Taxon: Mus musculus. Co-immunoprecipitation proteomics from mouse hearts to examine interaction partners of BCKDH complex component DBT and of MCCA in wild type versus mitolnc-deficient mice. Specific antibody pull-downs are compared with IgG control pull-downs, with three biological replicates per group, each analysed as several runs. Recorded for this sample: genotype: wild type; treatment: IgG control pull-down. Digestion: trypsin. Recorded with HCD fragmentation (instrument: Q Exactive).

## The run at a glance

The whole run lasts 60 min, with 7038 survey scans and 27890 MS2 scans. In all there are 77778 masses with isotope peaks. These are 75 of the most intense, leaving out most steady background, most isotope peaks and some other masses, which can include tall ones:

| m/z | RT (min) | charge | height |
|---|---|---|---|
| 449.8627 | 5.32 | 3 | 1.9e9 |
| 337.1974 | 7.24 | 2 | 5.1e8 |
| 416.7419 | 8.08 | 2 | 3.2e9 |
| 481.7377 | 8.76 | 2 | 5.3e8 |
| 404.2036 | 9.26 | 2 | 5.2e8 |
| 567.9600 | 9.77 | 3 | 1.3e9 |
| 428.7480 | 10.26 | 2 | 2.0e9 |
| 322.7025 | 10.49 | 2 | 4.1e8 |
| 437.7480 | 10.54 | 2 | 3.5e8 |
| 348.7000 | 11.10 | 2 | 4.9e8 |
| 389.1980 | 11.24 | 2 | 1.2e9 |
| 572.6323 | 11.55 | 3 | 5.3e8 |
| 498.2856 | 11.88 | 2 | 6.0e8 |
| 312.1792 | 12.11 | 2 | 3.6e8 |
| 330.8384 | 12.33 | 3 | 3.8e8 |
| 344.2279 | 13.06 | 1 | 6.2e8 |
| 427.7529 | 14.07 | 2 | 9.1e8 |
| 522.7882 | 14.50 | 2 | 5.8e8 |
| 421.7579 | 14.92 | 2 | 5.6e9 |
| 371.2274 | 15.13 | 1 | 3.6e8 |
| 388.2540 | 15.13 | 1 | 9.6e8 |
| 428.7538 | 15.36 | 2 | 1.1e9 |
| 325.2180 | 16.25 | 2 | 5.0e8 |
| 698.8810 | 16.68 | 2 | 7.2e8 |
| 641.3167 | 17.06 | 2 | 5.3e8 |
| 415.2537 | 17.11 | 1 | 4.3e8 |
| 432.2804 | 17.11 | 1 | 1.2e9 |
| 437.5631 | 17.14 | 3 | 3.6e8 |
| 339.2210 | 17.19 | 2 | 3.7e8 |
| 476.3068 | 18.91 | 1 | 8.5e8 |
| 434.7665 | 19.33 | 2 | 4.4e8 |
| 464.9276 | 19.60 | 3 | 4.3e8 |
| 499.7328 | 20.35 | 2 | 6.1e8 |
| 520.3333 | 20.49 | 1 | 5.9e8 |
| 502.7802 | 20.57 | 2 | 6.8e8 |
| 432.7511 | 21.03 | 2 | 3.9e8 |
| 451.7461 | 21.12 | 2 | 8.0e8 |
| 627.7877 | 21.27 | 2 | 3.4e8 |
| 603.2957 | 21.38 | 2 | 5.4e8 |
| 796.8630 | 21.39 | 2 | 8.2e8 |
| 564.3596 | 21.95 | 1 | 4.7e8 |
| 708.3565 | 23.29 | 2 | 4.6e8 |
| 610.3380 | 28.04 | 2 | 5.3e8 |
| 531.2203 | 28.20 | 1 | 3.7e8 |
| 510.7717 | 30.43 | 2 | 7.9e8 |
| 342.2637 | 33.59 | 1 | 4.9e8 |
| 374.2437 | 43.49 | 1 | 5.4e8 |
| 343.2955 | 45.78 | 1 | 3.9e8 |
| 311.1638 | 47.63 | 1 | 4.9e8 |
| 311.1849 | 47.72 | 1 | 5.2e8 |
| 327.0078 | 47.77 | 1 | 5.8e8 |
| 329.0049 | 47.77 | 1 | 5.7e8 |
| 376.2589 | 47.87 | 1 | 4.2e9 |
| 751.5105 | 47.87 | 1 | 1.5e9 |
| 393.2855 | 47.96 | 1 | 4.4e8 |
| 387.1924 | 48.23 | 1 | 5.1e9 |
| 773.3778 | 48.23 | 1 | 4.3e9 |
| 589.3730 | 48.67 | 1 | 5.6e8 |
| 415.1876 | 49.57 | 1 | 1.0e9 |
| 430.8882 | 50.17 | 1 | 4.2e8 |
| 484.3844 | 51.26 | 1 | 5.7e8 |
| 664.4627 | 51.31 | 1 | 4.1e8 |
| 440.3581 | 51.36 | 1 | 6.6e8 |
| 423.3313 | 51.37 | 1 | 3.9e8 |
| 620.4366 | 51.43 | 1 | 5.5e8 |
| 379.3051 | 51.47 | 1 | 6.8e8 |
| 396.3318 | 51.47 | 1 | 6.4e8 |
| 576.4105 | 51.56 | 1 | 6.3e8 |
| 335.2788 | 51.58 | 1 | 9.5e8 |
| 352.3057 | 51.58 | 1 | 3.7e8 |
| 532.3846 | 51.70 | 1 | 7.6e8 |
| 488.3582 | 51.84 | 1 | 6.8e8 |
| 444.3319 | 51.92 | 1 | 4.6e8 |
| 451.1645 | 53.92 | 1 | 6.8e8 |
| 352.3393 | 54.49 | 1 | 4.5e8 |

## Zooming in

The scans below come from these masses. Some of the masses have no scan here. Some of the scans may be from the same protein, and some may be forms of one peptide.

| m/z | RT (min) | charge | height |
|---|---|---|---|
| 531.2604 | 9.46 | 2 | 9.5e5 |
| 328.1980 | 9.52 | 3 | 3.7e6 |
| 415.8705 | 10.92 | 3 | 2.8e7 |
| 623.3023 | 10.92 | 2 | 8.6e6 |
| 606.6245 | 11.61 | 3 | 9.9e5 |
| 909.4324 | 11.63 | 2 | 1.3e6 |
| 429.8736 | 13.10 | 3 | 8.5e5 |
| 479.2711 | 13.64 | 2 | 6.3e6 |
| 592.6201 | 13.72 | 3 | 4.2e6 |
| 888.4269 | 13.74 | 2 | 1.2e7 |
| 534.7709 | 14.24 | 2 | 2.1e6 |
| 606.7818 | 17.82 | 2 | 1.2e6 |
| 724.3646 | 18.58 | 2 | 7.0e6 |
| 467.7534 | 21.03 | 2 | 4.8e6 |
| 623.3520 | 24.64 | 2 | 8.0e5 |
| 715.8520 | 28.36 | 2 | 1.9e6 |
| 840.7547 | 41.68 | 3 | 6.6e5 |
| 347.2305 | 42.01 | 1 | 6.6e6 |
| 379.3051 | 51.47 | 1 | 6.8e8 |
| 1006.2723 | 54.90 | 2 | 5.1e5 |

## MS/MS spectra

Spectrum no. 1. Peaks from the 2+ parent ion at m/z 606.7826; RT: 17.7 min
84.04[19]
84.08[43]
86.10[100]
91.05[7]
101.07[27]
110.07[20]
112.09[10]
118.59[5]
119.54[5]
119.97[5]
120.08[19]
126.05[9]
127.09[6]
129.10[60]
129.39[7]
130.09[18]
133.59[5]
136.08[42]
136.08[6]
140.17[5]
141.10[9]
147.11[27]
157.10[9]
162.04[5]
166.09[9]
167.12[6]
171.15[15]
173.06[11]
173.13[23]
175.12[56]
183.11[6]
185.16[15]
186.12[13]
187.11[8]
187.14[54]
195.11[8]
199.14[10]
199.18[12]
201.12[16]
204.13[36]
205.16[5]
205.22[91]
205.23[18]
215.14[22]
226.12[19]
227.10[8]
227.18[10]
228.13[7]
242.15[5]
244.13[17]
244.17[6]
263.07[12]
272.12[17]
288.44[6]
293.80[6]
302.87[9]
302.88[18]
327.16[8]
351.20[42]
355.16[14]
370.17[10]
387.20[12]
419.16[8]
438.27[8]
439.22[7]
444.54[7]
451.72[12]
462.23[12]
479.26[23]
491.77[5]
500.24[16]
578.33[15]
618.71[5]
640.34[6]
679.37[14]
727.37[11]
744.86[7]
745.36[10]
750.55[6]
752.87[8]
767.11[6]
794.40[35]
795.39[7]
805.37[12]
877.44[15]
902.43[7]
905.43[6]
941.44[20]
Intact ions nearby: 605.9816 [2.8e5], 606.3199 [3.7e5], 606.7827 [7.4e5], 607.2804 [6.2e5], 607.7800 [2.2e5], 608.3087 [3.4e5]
What it could be:
1) N[Deamidated]GVM[Oxidation]DTVQFGK (prob. 0.98)
Fragment ions: immonium Q-NH3 84.04; immonium K-NH3 84.08; immonium Q 101.07; immonium F 120.08; y1-H2O 129.10; y1-NH3 130.09; y1 147.11; b2 173.06; y2-H2O 186.12; y2-NH3 187.11; y2 204.13; a3 244.13; b3 272.12; y3 351.20; b4-CH4SO 355.16; b4 419.16; y4-NH3 462.23; y4 479.26; y5 578.33; y6 679.37; y7 794.40; y8-CH4SO 877.44; y8 941.44

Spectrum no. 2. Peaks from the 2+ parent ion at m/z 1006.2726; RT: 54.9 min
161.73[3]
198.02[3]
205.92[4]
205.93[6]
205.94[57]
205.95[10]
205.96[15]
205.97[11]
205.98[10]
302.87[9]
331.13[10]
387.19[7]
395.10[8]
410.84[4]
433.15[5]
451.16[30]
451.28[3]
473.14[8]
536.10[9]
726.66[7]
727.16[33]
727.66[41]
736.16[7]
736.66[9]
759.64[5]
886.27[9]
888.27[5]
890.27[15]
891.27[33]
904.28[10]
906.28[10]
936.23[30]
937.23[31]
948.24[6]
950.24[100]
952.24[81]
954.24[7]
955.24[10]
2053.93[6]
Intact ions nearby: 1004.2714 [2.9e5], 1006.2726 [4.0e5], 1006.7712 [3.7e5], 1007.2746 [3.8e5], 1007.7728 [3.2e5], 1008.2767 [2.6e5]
What it could be: no reliable match

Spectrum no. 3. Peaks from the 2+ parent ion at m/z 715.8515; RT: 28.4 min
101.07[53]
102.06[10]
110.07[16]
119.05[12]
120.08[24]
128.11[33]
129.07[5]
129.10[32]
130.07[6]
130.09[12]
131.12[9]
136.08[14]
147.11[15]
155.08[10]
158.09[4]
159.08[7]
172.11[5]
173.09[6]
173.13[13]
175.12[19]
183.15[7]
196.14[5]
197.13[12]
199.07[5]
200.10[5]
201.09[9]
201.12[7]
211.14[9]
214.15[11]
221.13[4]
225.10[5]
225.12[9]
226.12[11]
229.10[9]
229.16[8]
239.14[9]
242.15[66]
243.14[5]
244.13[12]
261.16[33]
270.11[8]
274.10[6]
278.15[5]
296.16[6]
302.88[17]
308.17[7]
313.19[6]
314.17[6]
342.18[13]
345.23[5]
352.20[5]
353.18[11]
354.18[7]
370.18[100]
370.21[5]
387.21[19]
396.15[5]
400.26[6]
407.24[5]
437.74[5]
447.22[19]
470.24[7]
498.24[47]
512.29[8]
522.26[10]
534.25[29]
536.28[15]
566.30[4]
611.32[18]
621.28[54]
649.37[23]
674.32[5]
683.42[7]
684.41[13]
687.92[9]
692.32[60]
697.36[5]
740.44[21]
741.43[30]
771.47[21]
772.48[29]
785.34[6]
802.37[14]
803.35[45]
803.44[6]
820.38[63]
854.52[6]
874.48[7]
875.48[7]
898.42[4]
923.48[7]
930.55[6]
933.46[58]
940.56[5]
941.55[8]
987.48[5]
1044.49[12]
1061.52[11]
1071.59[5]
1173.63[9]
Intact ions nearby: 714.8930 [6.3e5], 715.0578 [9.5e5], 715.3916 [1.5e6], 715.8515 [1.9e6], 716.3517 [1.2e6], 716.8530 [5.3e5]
What it could be:
1) C[Pyro-carbamidomethyl]LLQIQASSGENK (prob. 0.70)
Fragment ions: immonium Q 101.07; immonium E 102.06; y1-H2O 129.10; y1-NH3 130.09; y1 147.11; int. AS 159.08; int. QA-CO 172.11; int. QA 200.10; int. LQ-CO 214.15; a2 229.10; int. LQ 242.15; y2-H2O 243.14; y2-NH3 244.13; y2 261.16; int. SGE 274.10; int. IQA 313.19; a3 342.18; b3 370.18; int. QIQ 370.21; y4 447.22; a4 470.24; b4 498.24; y10-H2O 2+ 522.26; y5 534.25; b5 611.32; y6 621.28; y7-H2O 674.32; y7 692.32; y8-H2O 802.37; y8-NH3 803.35; y8 820.38; y9 933.46; y10-NH3 1044.49; y10 1061.52

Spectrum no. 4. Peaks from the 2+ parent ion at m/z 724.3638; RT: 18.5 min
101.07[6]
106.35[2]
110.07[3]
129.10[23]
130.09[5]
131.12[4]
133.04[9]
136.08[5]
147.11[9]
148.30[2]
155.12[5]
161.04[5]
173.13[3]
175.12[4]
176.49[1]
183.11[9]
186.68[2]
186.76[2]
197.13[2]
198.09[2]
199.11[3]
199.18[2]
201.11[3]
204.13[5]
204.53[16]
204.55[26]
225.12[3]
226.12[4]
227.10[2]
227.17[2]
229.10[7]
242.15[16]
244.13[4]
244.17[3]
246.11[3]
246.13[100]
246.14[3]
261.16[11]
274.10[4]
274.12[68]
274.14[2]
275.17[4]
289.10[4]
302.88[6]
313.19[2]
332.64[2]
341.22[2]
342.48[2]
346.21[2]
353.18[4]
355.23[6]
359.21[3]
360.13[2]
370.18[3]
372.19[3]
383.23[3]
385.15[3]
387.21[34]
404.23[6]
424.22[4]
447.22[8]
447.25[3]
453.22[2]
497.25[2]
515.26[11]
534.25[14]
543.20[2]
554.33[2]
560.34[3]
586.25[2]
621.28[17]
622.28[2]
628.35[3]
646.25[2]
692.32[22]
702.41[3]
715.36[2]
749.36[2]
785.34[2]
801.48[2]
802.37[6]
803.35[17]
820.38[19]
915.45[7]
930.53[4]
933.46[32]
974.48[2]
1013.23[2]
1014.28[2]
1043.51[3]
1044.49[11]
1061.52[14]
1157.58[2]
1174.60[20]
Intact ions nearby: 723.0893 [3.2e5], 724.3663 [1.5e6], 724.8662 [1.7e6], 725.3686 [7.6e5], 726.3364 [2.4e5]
What it could be:
1) C[Carbamidomethyl]LLQIQASSGENK (prob. 0.99)
Fragment ions: immonium Q 101.07; y1-H2O 129.10; y1-NH3 130.09; a1 133.04; y1 147.11; int. LL-CO 199.18; int. LL 227.17; int. LQ 242.15; y2-NH3 244.13; a2 246.13; y2 261.16; int. SGE 274.10; b2 274.12; int. IQA 313.19; int. LLQ 355.23; a3 359.21; y3-H2O 372.19; b3 387.21; y4 447.22; b4-H2O 497.25; b4 515.26; y5 534.25; y6 621.28; b5 628.35; y7 692.32; precursor-H2O 2+ 715.36; y8-H2O 802.37; y8-NH3 803.35; y8 820.38; y9-H2O 915.45; y9 933.46; y10-H2O 1043.51; y10-NH3 1044.49; y10 1061.52; y11-NH3 1157.58; y11 1174.60

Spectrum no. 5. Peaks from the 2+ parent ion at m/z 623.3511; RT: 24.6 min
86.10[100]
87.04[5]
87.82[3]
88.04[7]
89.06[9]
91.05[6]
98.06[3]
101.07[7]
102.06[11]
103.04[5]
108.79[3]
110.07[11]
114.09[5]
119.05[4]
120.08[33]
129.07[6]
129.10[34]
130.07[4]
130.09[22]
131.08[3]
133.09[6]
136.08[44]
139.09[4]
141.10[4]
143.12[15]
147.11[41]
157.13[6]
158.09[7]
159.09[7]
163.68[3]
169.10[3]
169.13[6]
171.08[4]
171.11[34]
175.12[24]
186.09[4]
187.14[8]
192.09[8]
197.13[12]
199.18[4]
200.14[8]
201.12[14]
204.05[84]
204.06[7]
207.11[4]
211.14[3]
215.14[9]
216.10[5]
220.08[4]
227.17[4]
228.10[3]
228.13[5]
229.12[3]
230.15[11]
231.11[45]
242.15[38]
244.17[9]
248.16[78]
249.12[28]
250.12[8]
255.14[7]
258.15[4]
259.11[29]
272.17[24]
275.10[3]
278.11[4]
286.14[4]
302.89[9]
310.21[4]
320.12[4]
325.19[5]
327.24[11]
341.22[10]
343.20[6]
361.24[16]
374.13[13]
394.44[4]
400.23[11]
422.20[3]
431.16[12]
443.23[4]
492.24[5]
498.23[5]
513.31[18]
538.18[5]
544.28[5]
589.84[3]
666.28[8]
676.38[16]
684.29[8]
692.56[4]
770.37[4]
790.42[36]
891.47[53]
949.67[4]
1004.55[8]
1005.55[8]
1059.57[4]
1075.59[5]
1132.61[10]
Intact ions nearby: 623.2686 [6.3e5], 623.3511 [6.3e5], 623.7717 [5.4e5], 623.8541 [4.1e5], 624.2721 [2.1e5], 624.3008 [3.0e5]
What it could be:
1) LGALTNYLQPR (prob. 0.99)
Fragment ions: immonium L/I 86.10; immonium Q 101.07; immonium Y 136.08; a2 143.12; y1-NH3 158.09; b2 171.11; y1 175.12; b3 242.15; y2-NH3 255.14; y2 272.17; int. GALT 343.20; y3 400.23; y4 513.31; y5 676.38; y6 790.42; y7 891.47; y8 1004.55; y8 13C 1005.55; y9 1075.59; y10 1132.61

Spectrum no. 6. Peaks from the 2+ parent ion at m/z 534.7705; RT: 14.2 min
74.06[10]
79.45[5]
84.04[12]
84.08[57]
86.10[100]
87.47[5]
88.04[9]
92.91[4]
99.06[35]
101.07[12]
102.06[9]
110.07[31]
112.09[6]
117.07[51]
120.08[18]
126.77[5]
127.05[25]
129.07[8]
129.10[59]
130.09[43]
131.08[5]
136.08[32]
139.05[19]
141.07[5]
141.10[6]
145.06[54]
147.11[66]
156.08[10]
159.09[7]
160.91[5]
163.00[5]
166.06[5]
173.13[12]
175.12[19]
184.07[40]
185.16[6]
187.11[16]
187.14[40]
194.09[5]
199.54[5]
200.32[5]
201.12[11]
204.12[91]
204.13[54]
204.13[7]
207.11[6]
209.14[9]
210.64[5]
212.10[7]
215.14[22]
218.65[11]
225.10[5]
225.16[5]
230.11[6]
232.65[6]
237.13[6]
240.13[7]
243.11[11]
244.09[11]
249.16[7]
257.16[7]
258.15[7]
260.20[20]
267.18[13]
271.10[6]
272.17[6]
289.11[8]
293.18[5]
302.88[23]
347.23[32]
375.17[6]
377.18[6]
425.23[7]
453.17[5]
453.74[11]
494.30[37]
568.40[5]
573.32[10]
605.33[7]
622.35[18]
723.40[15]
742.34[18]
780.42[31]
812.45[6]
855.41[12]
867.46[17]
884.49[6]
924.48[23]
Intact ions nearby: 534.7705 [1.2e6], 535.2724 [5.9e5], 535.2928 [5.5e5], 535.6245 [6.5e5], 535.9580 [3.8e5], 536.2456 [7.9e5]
What it could be:
1) GSGSGTQFSLK (prob. 0.99)
Fragment ions: immonium T 74.06; immonium Q-NH3 84.04; immonium K-NH3 84.08; immonium L/I 86.10; immonium Q 101.07; a2 117.07; immonium F 120.08; b2-H2O 127.05; y1-H2O 129.10; y1-NH3 130.09; b2 145.06; y1 147.11; int. SL-CO 173.13; b3-H2O 184.07; int. SL 201.12; int. TQ-H2O 212.10; int. TQ 230.11; y2 260.20; b4-H2O 271.10; b4 289.11; y3 347.23; int. TQF 377.18; y8-H2O 2+ 425.23; y9-H2O 2+ 453.74; y4 494.30; y5-NH3 605.33; y5 622.35; y6 723.40; y7 780.42; y8 867.46; y9 924.48

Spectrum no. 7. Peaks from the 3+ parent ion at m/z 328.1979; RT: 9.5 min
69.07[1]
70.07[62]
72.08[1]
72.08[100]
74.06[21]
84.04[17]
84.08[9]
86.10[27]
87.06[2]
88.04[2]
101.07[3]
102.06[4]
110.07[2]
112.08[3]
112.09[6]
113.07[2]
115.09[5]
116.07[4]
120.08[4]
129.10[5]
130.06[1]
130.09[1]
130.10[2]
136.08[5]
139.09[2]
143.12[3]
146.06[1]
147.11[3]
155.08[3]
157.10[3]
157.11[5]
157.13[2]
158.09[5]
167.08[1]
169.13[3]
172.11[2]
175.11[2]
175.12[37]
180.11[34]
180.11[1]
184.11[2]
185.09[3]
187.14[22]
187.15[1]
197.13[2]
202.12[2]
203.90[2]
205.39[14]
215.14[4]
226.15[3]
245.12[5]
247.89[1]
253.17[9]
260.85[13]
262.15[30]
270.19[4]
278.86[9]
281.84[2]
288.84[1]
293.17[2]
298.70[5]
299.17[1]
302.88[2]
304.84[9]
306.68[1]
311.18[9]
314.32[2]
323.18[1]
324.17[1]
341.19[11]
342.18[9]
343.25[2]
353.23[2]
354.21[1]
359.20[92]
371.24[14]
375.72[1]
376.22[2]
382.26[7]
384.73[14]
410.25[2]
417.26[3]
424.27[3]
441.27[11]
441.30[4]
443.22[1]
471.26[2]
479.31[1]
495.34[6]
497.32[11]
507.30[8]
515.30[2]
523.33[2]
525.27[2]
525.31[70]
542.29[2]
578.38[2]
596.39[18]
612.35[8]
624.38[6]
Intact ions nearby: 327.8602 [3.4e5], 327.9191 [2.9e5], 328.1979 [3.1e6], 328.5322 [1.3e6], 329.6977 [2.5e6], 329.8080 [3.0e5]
What it could be:
1) RTLPKPDR (prob. 0.80)
2) RLTPKPDR (prob. 0.05)
These differ by one swap of neighbours.
Fragment ions for the first candidate: immonium P 70.07; immonium T 74.06; immonium K-NH3 84.08; immonium L/I 86.10; immonium D 88.04; immonium R-NH3 112.09; y1-H2O 157.11; y1-NH3 158.09; y1 175.12; b5 2+ 298.70; y5 2+ 306.68; a3 343.25; b3-H2O 353.23; b3-NH3 354.21; b3 371.24; y4 515.30; b5-H2O 578.38; b5 596.39; y5 612.35

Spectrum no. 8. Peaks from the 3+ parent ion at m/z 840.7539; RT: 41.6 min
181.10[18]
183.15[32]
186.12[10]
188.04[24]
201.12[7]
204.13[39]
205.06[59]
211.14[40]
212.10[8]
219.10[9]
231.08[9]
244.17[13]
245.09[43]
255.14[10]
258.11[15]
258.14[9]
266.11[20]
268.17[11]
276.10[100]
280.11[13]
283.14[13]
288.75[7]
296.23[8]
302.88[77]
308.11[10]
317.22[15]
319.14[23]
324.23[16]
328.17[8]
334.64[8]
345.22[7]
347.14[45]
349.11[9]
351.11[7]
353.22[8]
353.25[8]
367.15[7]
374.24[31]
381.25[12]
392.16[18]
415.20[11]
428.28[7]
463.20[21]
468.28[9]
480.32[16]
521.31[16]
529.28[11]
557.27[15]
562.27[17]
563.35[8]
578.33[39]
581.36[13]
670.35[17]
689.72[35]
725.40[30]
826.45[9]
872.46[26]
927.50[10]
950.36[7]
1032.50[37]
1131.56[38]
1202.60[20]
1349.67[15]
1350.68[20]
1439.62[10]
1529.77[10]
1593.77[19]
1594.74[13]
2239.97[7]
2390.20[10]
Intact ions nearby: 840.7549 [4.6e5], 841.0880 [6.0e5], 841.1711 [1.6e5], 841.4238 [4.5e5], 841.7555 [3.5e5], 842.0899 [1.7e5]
What it could be:
1) GM[Oxidation]AAPIIGVTPM[Oxidation]FAVC[Carbamidomethyl]FFGFGLGK (prob. 0.99)
Fragment ions: int. PI-CO 183.15; y2-H2O 186.12; int. VT 201.12; y2 204.13; b2 205.06; int. PI 211.14; b3-CH4SO 212.10; int. PM[Oxidation] 245.09; int. GVT 258.14; b3 276.10; int. C[Carbamidomethyl]F-CO 280.11; b4-CH4SO 283.14; int. C[Carbamidomethyl]F 308.11; y3 317.22; a4 319.14; int. PII 324.23; b4 347.14; int. AAPI 353.22; y4 374.24; int. PIIG 381.25; int. PM[Oxidation]F 392.16; int. PM[Oxidation]FA 463.20; int. PIIGV 480.32; y5 521.31; a6 529.28; b6 557.27; int. PM[Oxidation]FAV 562.27; y6 578.33; int. PIIGVT 581.36; b7 670.35; y7 725.40; b9 826.45; y8 872.46; b10 927.50; y9 1032.50; y10 1131.56; y11 1202.60; y12 1349.67; y12 13C 1350.68; y14-CH4SO 1529.77; y14 1593.77

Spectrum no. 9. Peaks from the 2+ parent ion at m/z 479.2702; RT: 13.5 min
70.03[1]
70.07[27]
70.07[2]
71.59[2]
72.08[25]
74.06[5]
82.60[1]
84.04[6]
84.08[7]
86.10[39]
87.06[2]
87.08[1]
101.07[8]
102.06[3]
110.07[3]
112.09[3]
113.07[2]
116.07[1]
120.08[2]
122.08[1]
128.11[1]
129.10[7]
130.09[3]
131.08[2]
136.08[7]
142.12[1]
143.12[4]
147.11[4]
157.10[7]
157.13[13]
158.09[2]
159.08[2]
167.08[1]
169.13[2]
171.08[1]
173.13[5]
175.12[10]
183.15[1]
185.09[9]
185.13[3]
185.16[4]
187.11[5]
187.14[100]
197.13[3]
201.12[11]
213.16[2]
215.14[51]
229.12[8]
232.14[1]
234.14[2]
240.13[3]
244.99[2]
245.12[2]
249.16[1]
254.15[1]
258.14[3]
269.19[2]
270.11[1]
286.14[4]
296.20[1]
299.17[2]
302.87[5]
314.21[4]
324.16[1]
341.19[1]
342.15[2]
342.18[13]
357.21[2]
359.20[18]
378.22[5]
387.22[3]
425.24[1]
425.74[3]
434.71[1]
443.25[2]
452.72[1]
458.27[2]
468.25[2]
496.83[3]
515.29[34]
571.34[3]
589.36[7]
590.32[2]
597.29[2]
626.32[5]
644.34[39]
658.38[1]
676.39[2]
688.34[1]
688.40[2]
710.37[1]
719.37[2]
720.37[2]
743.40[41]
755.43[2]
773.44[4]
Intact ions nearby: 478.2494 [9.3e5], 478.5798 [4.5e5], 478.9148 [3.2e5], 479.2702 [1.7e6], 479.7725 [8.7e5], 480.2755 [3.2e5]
What it could be:
1) TLVEGVPSR (prob. 0.99)
Fragment ions: immonium P 70.07; immonium V 72.08; a1 74.06; immonium E-H2O 84.04; immonium L/I 86.10; immonium E 102.06; immonium R-NH3 112.09; int. GV-CO 129.10; int. GV 157.10; y1-NH3 158.09; int. PS-H2O 167.08; y1 175.12; int. PS 185.09; int. LV-CO 185.16; a2 187.14; b2-H2O 197.13; int. VE-CO 201.12; int. LV 213.16; b2 215.14; int. VE 229.12; y2-NH3 245.12; int. GVP 254.15; int. VEG 286.14; b3-H2O 296.20; b3 314.21; y3-H2O 341.19; y3-NH3 342.18; y3 359.20; b4-H2O 425.24; b4 443.25; y4 458.27; y5 515.29; y6-H2O 626.32; y6 644.34; y7 743.40

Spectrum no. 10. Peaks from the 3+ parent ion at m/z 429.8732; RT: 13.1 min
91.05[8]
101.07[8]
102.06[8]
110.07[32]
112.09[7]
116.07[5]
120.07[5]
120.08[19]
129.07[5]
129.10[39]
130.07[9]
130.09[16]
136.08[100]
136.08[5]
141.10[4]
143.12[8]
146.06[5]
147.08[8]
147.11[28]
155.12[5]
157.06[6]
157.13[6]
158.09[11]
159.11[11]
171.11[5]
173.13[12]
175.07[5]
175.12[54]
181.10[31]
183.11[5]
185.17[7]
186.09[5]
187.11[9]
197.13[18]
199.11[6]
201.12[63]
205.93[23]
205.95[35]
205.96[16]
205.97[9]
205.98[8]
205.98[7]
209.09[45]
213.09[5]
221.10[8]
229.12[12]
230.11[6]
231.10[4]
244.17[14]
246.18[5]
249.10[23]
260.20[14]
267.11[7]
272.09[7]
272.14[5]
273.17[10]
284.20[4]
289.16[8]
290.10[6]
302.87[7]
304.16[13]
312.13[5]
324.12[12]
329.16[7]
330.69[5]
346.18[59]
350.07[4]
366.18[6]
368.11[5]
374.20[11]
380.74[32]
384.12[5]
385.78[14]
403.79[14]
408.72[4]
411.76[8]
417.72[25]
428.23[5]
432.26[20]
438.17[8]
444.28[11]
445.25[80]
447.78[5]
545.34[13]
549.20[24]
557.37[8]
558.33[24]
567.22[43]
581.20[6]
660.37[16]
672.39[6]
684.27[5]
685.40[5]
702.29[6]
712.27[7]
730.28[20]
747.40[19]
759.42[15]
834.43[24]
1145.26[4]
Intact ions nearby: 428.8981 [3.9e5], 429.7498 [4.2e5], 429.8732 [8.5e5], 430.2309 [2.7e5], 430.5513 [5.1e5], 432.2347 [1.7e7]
What it could be:
1) [Acetyl]-SHGQDYLVGNR (prob. 0.90)
Fragment ions: immonium Q 101.07; a1 102.06; immonium H 110.07; immonium R-NH3 112.09; immonium Y 136.08; y1-NH3 158.09; y1 175.12; b2-H2O 249.10; b2 267.11; y2-NH3 272.14; y2 289.16; y3-NH3 329.16; y3 346.18; y4-NH3 428.23; int. HGQD 438.17; y4 445.25; b5-H2O 549.20; y5 558.33; b5 567.22; a6 702.29; b6-H2O 712.27; b6 730.28

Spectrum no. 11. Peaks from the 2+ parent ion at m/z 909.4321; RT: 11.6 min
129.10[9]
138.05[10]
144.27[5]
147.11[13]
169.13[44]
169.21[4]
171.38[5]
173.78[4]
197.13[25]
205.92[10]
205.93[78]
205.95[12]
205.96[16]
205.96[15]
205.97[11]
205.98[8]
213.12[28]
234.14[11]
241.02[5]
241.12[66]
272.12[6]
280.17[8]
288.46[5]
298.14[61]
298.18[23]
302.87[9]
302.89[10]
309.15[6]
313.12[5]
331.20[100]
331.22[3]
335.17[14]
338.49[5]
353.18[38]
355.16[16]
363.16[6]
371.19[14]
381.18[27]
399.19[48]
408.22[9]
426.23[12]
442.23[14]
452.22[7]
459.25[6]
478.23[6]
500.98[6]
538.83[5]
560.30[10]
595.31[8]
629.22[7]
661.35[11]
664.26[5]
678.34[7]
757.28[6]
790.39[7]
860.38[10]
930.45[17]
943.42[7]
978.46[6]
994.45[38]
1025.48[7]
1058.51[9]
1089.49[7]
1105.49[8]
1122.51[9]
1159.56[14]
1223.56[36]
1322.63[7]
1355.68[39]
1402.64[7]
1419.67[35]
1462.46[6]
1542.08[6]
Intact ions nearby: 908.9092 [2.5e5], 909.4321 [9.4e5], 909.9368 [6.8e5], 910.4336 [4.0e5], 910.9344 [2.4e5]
What it could be:
1) [Delta:H(2)C(2)]-VDGTPVTQGM[Oxidation]ETTQPSK (prob. 0.85)
Fragment ions: y1-H2O 129.10; y1 147.11; int. PV-CO 169.13; int. PV 197.13; a2 213.12; y2 234.14; b2 241.12; int. TPV-H2O 280.17; b3 298.14; int. TPV 298.18; y3 331.20; a4 371.19; b4-H2O 381.18; b4 399.19; int. PVTQ 426.23; y4-NH3 442.23; y4 459.25; b5-H2O 478.23; y5 560.30; b6 595.31; y6 661.35; b7-H2O 678.34; y7 790.39; y9-CH4SO 930.45; y9 994.45; y10-CH4SO 1058.51; y10-NH3 1105.49; y10 1122.51; y11-CH4SO 1159.56; y11 1223.56; y12 1322.63; y13-CH4SO 1355.68; y13-NH3 1402.64; y13 1419.67

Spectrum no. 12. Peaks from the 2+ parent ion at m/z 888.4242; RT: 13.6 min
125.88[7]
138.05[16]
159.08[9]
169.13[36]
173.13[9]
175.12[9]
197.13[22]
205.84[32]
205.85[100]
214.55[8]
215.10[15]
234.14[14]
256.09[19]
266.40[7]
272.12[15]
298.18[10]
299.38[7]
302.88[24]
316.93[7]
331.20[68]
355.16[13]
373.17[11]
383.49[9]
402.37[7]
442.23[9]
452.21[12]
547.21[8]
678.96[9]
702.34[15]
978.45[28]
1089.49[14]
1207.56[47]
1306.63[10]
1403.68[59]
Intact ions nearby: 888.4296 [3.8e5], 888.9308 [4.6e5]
What it could be:
1) VDGTPVTQGMETTQPSK (prob. 0.99)
Fragment ions: int. GT 159.08; int. PV-CO 169.13; int. PV 197.13; b2 215.10; y2 234.14; b3 272.12; int. TPV 298.18; y3 331.20; b4-H2O 355.16; b4 373.17; y4-NH3 442.23; b5-H2O 452.21; y13 2+ 702.34; y9 978.45; y10-NH3 1089.49; y11 1207.56; y12 1306.63; y13 1403.68

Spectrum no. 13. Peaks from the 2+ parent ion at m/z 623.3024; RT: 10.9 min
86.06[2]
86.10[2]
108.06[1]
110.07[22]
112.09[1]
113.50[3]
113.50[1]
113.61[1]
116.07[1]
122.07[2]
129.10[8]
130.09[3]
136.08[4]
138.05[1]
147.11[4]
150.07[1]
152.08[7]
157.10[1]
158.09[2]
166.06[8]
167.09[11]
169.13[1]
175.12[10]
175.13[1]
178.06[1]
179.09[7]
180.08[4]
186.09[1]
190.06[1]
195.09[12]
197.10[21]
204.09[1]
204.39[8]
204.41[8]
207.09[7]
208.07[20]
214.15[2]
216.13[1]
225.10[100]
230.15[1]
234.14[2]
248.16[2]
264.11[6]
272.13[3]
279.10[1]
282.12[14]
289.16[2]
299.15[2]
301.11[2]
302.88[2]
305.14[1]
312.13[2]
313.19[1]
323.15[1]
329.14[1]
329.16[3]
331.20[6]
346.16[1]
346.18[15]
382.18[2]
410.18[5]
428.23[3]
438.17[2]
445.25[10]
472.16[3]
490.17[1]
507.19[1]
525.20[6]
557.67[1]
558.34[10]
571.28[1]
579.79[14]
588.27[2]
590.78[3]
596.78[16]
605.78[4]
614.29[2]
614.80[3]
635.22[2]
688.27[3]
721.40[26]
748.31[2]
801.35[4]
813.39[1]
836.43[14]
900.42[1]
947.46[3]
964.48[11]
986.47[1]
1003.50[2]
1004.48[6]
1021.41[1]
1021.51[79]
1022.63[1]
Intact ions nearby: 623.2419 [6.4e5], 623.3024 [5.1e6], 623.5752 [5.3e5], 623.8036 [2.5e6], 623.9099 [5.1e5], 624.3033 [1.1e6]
Compared with scan 10, the neutral mass is about 42.01 Da lighter. The peaks in common include scan 10's y1, y2, y3, y4 and y5. Shifted by that mass: that scan's b2 to 225.10, b5 to 525.20, b6 to 688.27.
What it could be:
1) SHGQDYLVGNR (prob. 0.99)
Fragment ions: immonium L/I 86.10; immonium H 110.07; immonium R-NH3 112.09; int. VG-CO 129.10; immonium Y 136.08; int. VG 157.10; y1-NH3 158.09; int. HG-CO 167.09; y1 175.12; int. GQ 186.09; int. HG 195.09; a2 197.10; b2-H2O 207.09; b2 225.10; b3-H2O 264.11; y2-NH3 272.13; int. DY 279.10; b3 282.12; y2 289.16; int. GQD 301.11; int. HGQ 323.15; y3-NH3 329.16; y3 346.18; a4 382.18; b4 410.18; y4-NH3 428.23; int. HGQD 438.17; y4 445.25; b5-H2O 507.19; b5 525.20; y5 558.34; y10-NH3 2+ 571.28; y10 2+ 579.79; precursor-H2O 2+ 614.29; b6 688.27; y6 721.40; b7 801.35; y7 836.43; b8 900.42; y8-NH3 947.46; y8 964.48; y9-H2O 1003.50; y9-NH3 1004.48; y9 1021.51

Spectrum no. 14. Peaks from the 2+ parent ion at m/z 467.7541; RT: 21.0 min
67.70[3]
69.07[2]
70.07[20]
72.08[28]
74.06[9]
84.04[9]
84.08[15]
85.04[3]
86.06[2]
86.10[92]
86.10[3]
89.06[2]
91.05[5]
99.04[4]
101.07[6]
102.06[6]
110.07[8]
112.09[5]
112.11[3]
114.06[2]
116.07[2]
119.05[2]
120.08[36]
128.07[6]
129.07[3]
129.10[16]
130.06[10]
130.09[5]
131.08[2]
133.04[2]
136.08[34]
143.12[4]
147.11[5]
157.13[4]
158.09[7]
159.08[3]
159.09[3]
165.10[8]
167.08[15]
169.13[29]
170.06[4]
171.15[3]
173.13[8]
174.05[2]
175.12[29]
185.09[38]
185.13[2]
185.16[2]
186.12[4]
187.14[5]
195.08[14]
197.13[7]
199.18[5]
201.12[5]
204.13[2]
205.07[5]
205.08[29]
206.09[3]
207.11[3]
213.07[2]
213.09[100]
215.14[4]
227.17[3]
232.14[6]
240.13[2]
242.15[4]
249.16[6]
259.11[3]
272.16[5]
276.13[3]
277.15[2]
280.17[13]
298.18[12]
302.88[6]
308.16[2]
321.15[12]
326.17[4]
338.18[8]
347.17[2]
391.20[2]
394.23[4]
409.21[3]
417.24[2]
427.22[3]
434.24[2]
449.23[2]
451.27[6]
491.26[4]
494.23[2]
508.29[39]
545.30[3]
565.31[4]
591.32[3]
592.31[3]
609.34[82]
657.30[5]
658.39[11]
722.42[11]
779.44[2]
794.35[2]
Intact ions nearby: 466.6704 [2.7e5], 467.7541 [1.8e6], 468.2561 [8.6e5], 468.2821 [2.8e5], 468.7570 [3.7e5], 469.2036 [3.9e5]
What it could be:
1) [Delta:H(2)C(2)]-EGITGLYR (prob. 0.85)
Fragment ions: immonium T 74.06; immonium E-H2O 84.04; immonium L/I 86.10; immonium E 102.06; immonium R-NH3 112.09; a1 128.07; int. TG-CO 131.08; immonium Y 136.08; y1-NH3 158.09; int. TG 159.08; y1 175.12; a2 185.09; int. IT-CO 187.14; b2-H2O 195.08; int. IT-H2O 197.13; b2 213.09; int. IT 215.14; int. LY-CO 249.16; int. GIT 272.16; int. LY 277.15; a3 298.18; b3-H2O 308.16; y2-NH3 321.15; b3 326.17; y2 338.18; b4-H2O 409.21; b4 427.22; y3-NH3 434.24; y3 451.27; y4-NH3 491.26; y4 508.29; y5-H2O 591.32; y5-NH3 592.31; y5 609.34; y6 722.42; y7 779.44

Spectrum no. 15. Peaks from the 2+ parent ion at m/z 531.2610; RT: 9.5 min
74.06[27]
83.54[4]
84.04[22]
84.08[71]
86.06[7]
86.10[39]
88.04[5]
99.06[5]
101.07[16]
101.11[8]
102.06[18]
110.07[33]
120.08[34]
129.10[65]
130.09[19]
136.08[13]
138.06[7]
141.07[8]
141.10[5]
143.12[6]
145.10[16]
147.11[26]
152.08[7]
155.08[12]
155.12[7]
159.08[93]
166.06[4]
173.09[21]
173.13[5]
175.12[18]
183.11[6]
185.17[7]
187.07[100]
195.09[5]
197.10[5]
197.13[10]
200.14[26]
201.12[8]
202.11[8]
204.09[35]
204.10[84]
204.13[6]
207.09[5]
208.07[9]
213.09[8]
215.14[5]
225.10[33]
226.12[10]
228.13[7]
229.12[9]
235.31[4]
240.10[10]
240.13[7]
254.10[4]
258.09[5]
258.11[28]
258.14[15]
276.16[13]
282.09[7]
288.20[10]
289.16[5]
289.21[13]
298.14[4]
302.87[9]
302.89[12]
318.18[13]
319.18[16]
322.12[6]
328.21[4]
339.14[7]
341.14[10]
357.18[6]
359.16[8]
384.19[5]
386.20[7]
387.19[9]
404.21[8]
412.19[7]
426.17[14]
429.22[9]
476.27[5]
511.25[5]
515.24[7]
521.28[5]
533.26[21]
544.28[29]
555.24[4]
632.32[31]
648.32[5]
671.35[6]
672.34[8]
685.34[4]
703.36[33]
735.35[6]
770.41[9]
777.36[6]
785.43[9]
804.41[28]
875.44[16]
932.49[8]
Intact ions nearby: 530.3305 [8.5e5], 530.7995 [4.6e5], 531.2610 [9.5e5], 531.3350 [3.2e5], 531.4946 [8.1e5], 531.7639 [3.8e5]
What it could be:
1) DAATAVEQEK (prob. 0.99)
Fragment ions: immonium T 74.06; immonium E-H2O 84.04; immonium K-NH3 84.08; a1 88.04; immonium Q 101.07; immonium K 101.11; immonium E 102.06; y1-H2O 129.10; y1-NH3 130.09; y1 147.11; a2 159.08; b2 187.07; b3-H2O 240.10; b3 258.11; y2-H2O 258.14; y2 276.16; b4-H2O 341.14; int. VEQ 357.18; b4 359.16; y3-H2O 386.20; y3-NH3 387.19; y3 404.21; b5-H2O 412.19; y8-H2O 2+ 429.22; b6-H2O 511.25; y4-H2O 515.24; y4 533.26; y5 632.32; y6 703.36; y7 804.41; y8 875.44
Probable second peptide in the scan: KFLQPGSQR (2+, m/z 530.80): y1 175.12; y5 544.28; y6 672.34; y7 785.43; y8 932.49

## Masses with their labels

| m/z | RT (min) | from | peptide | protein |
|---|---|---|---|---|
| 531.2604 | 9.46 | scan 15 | DAATAVEQEK | Bag2 |
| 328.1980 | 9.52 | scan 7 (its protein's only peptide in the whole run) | RTLPKPDR (uncertain) | Trim46, if the peptide is right (rests on one peptide) |
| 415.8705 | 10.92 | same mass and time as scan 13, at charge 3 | SHGQDYLVGNR | Gsta3 (or a close relative) |
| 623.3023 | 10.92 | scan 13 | SHGQDYLVGNR | Gsta3 (or a close relative) |
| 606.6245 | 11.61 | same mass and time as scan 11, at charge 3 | [Delta:H(2)C(2)]-VDGTPVTQGM[Oxidation]ETTQPSK | Anti-human Langerin 2G3 lambda chain (G0YP42) |
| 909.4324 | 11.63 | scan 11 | [Delta:H(2)C(2)]-VDGTPVTQGM[Oxidation]ETTQPSK | Anti-human Langerin 2G3 lambda chain (G0YP42) |
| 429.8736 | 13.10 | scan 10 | [Acetyl]-SHGQDYLVGNR | Gsta3 (or a close relative) |
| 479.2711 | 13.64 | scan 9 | TLVEGVPSR | Ig kappa chain V-V region MOPC 149 (P01636) |
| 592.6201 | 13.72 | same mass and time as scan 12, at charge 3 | VDGTPVTQGMETTQPSK | Anti-human Langerin 2G3 lambda chain (G0YP42) |
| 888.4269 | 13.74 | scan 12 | VDGTPVTQGMETTQPSK | Anti-human Langerin 2G3 lambda chain (G0YP42) |
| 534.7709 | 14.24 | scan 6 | GSGSGTQFSLK | Ig kappa chain V-V region MOPC 149 (P01636) |
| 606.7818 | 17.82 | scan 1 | N[Deamidated]GVM[Oxidation]DTVQFGK | Apool |
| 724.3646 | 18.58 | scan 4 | C[Carbamidomethyl]LLQIQASSGENK | Slc25a20 |
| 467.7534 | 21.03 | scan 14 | [Delta:H(2)C(2)]-EGITGLYR | Slc25a20 (or a close relative) |
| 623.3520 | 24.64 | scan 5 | LGALTNYLQPR | Tango2 |
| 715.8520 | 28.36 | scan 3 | C[Pyro-carbamidomethyl]LLQIQASSGENK (uncertain) | Slc25a20, if the peptide is right |
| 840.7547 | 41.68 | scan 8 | GM[Oxidation]AAPIIGVTPM[Oxidation]FAVC[Carbamidomethyl]FFGFGLGK | Slc25a20 |
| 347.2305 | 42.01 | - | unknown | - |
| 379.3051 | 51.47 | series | likely an ethoxylated polymer, in a series with steps of C2H4O | - |
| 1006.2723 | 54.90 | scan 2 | unknown | - |

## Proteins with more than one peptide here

- Scans 4, 8 and 14: 3 peptides of Mitochondrial carnitine/acylcarnitine carrier protein (Slc25a20, Q9Z2Z6). These scans cover residues 66-97 and 136-148 of its 301 residues. 1 of the peptides could also come from a close relative. Scan 3 may belong here too.
- Scans 6 and 9: 2 peptides of Ig kappa chain V-V region MOPC 149 (P01636). These scans cover residues 53-61 and 64-74 of its 108 residues.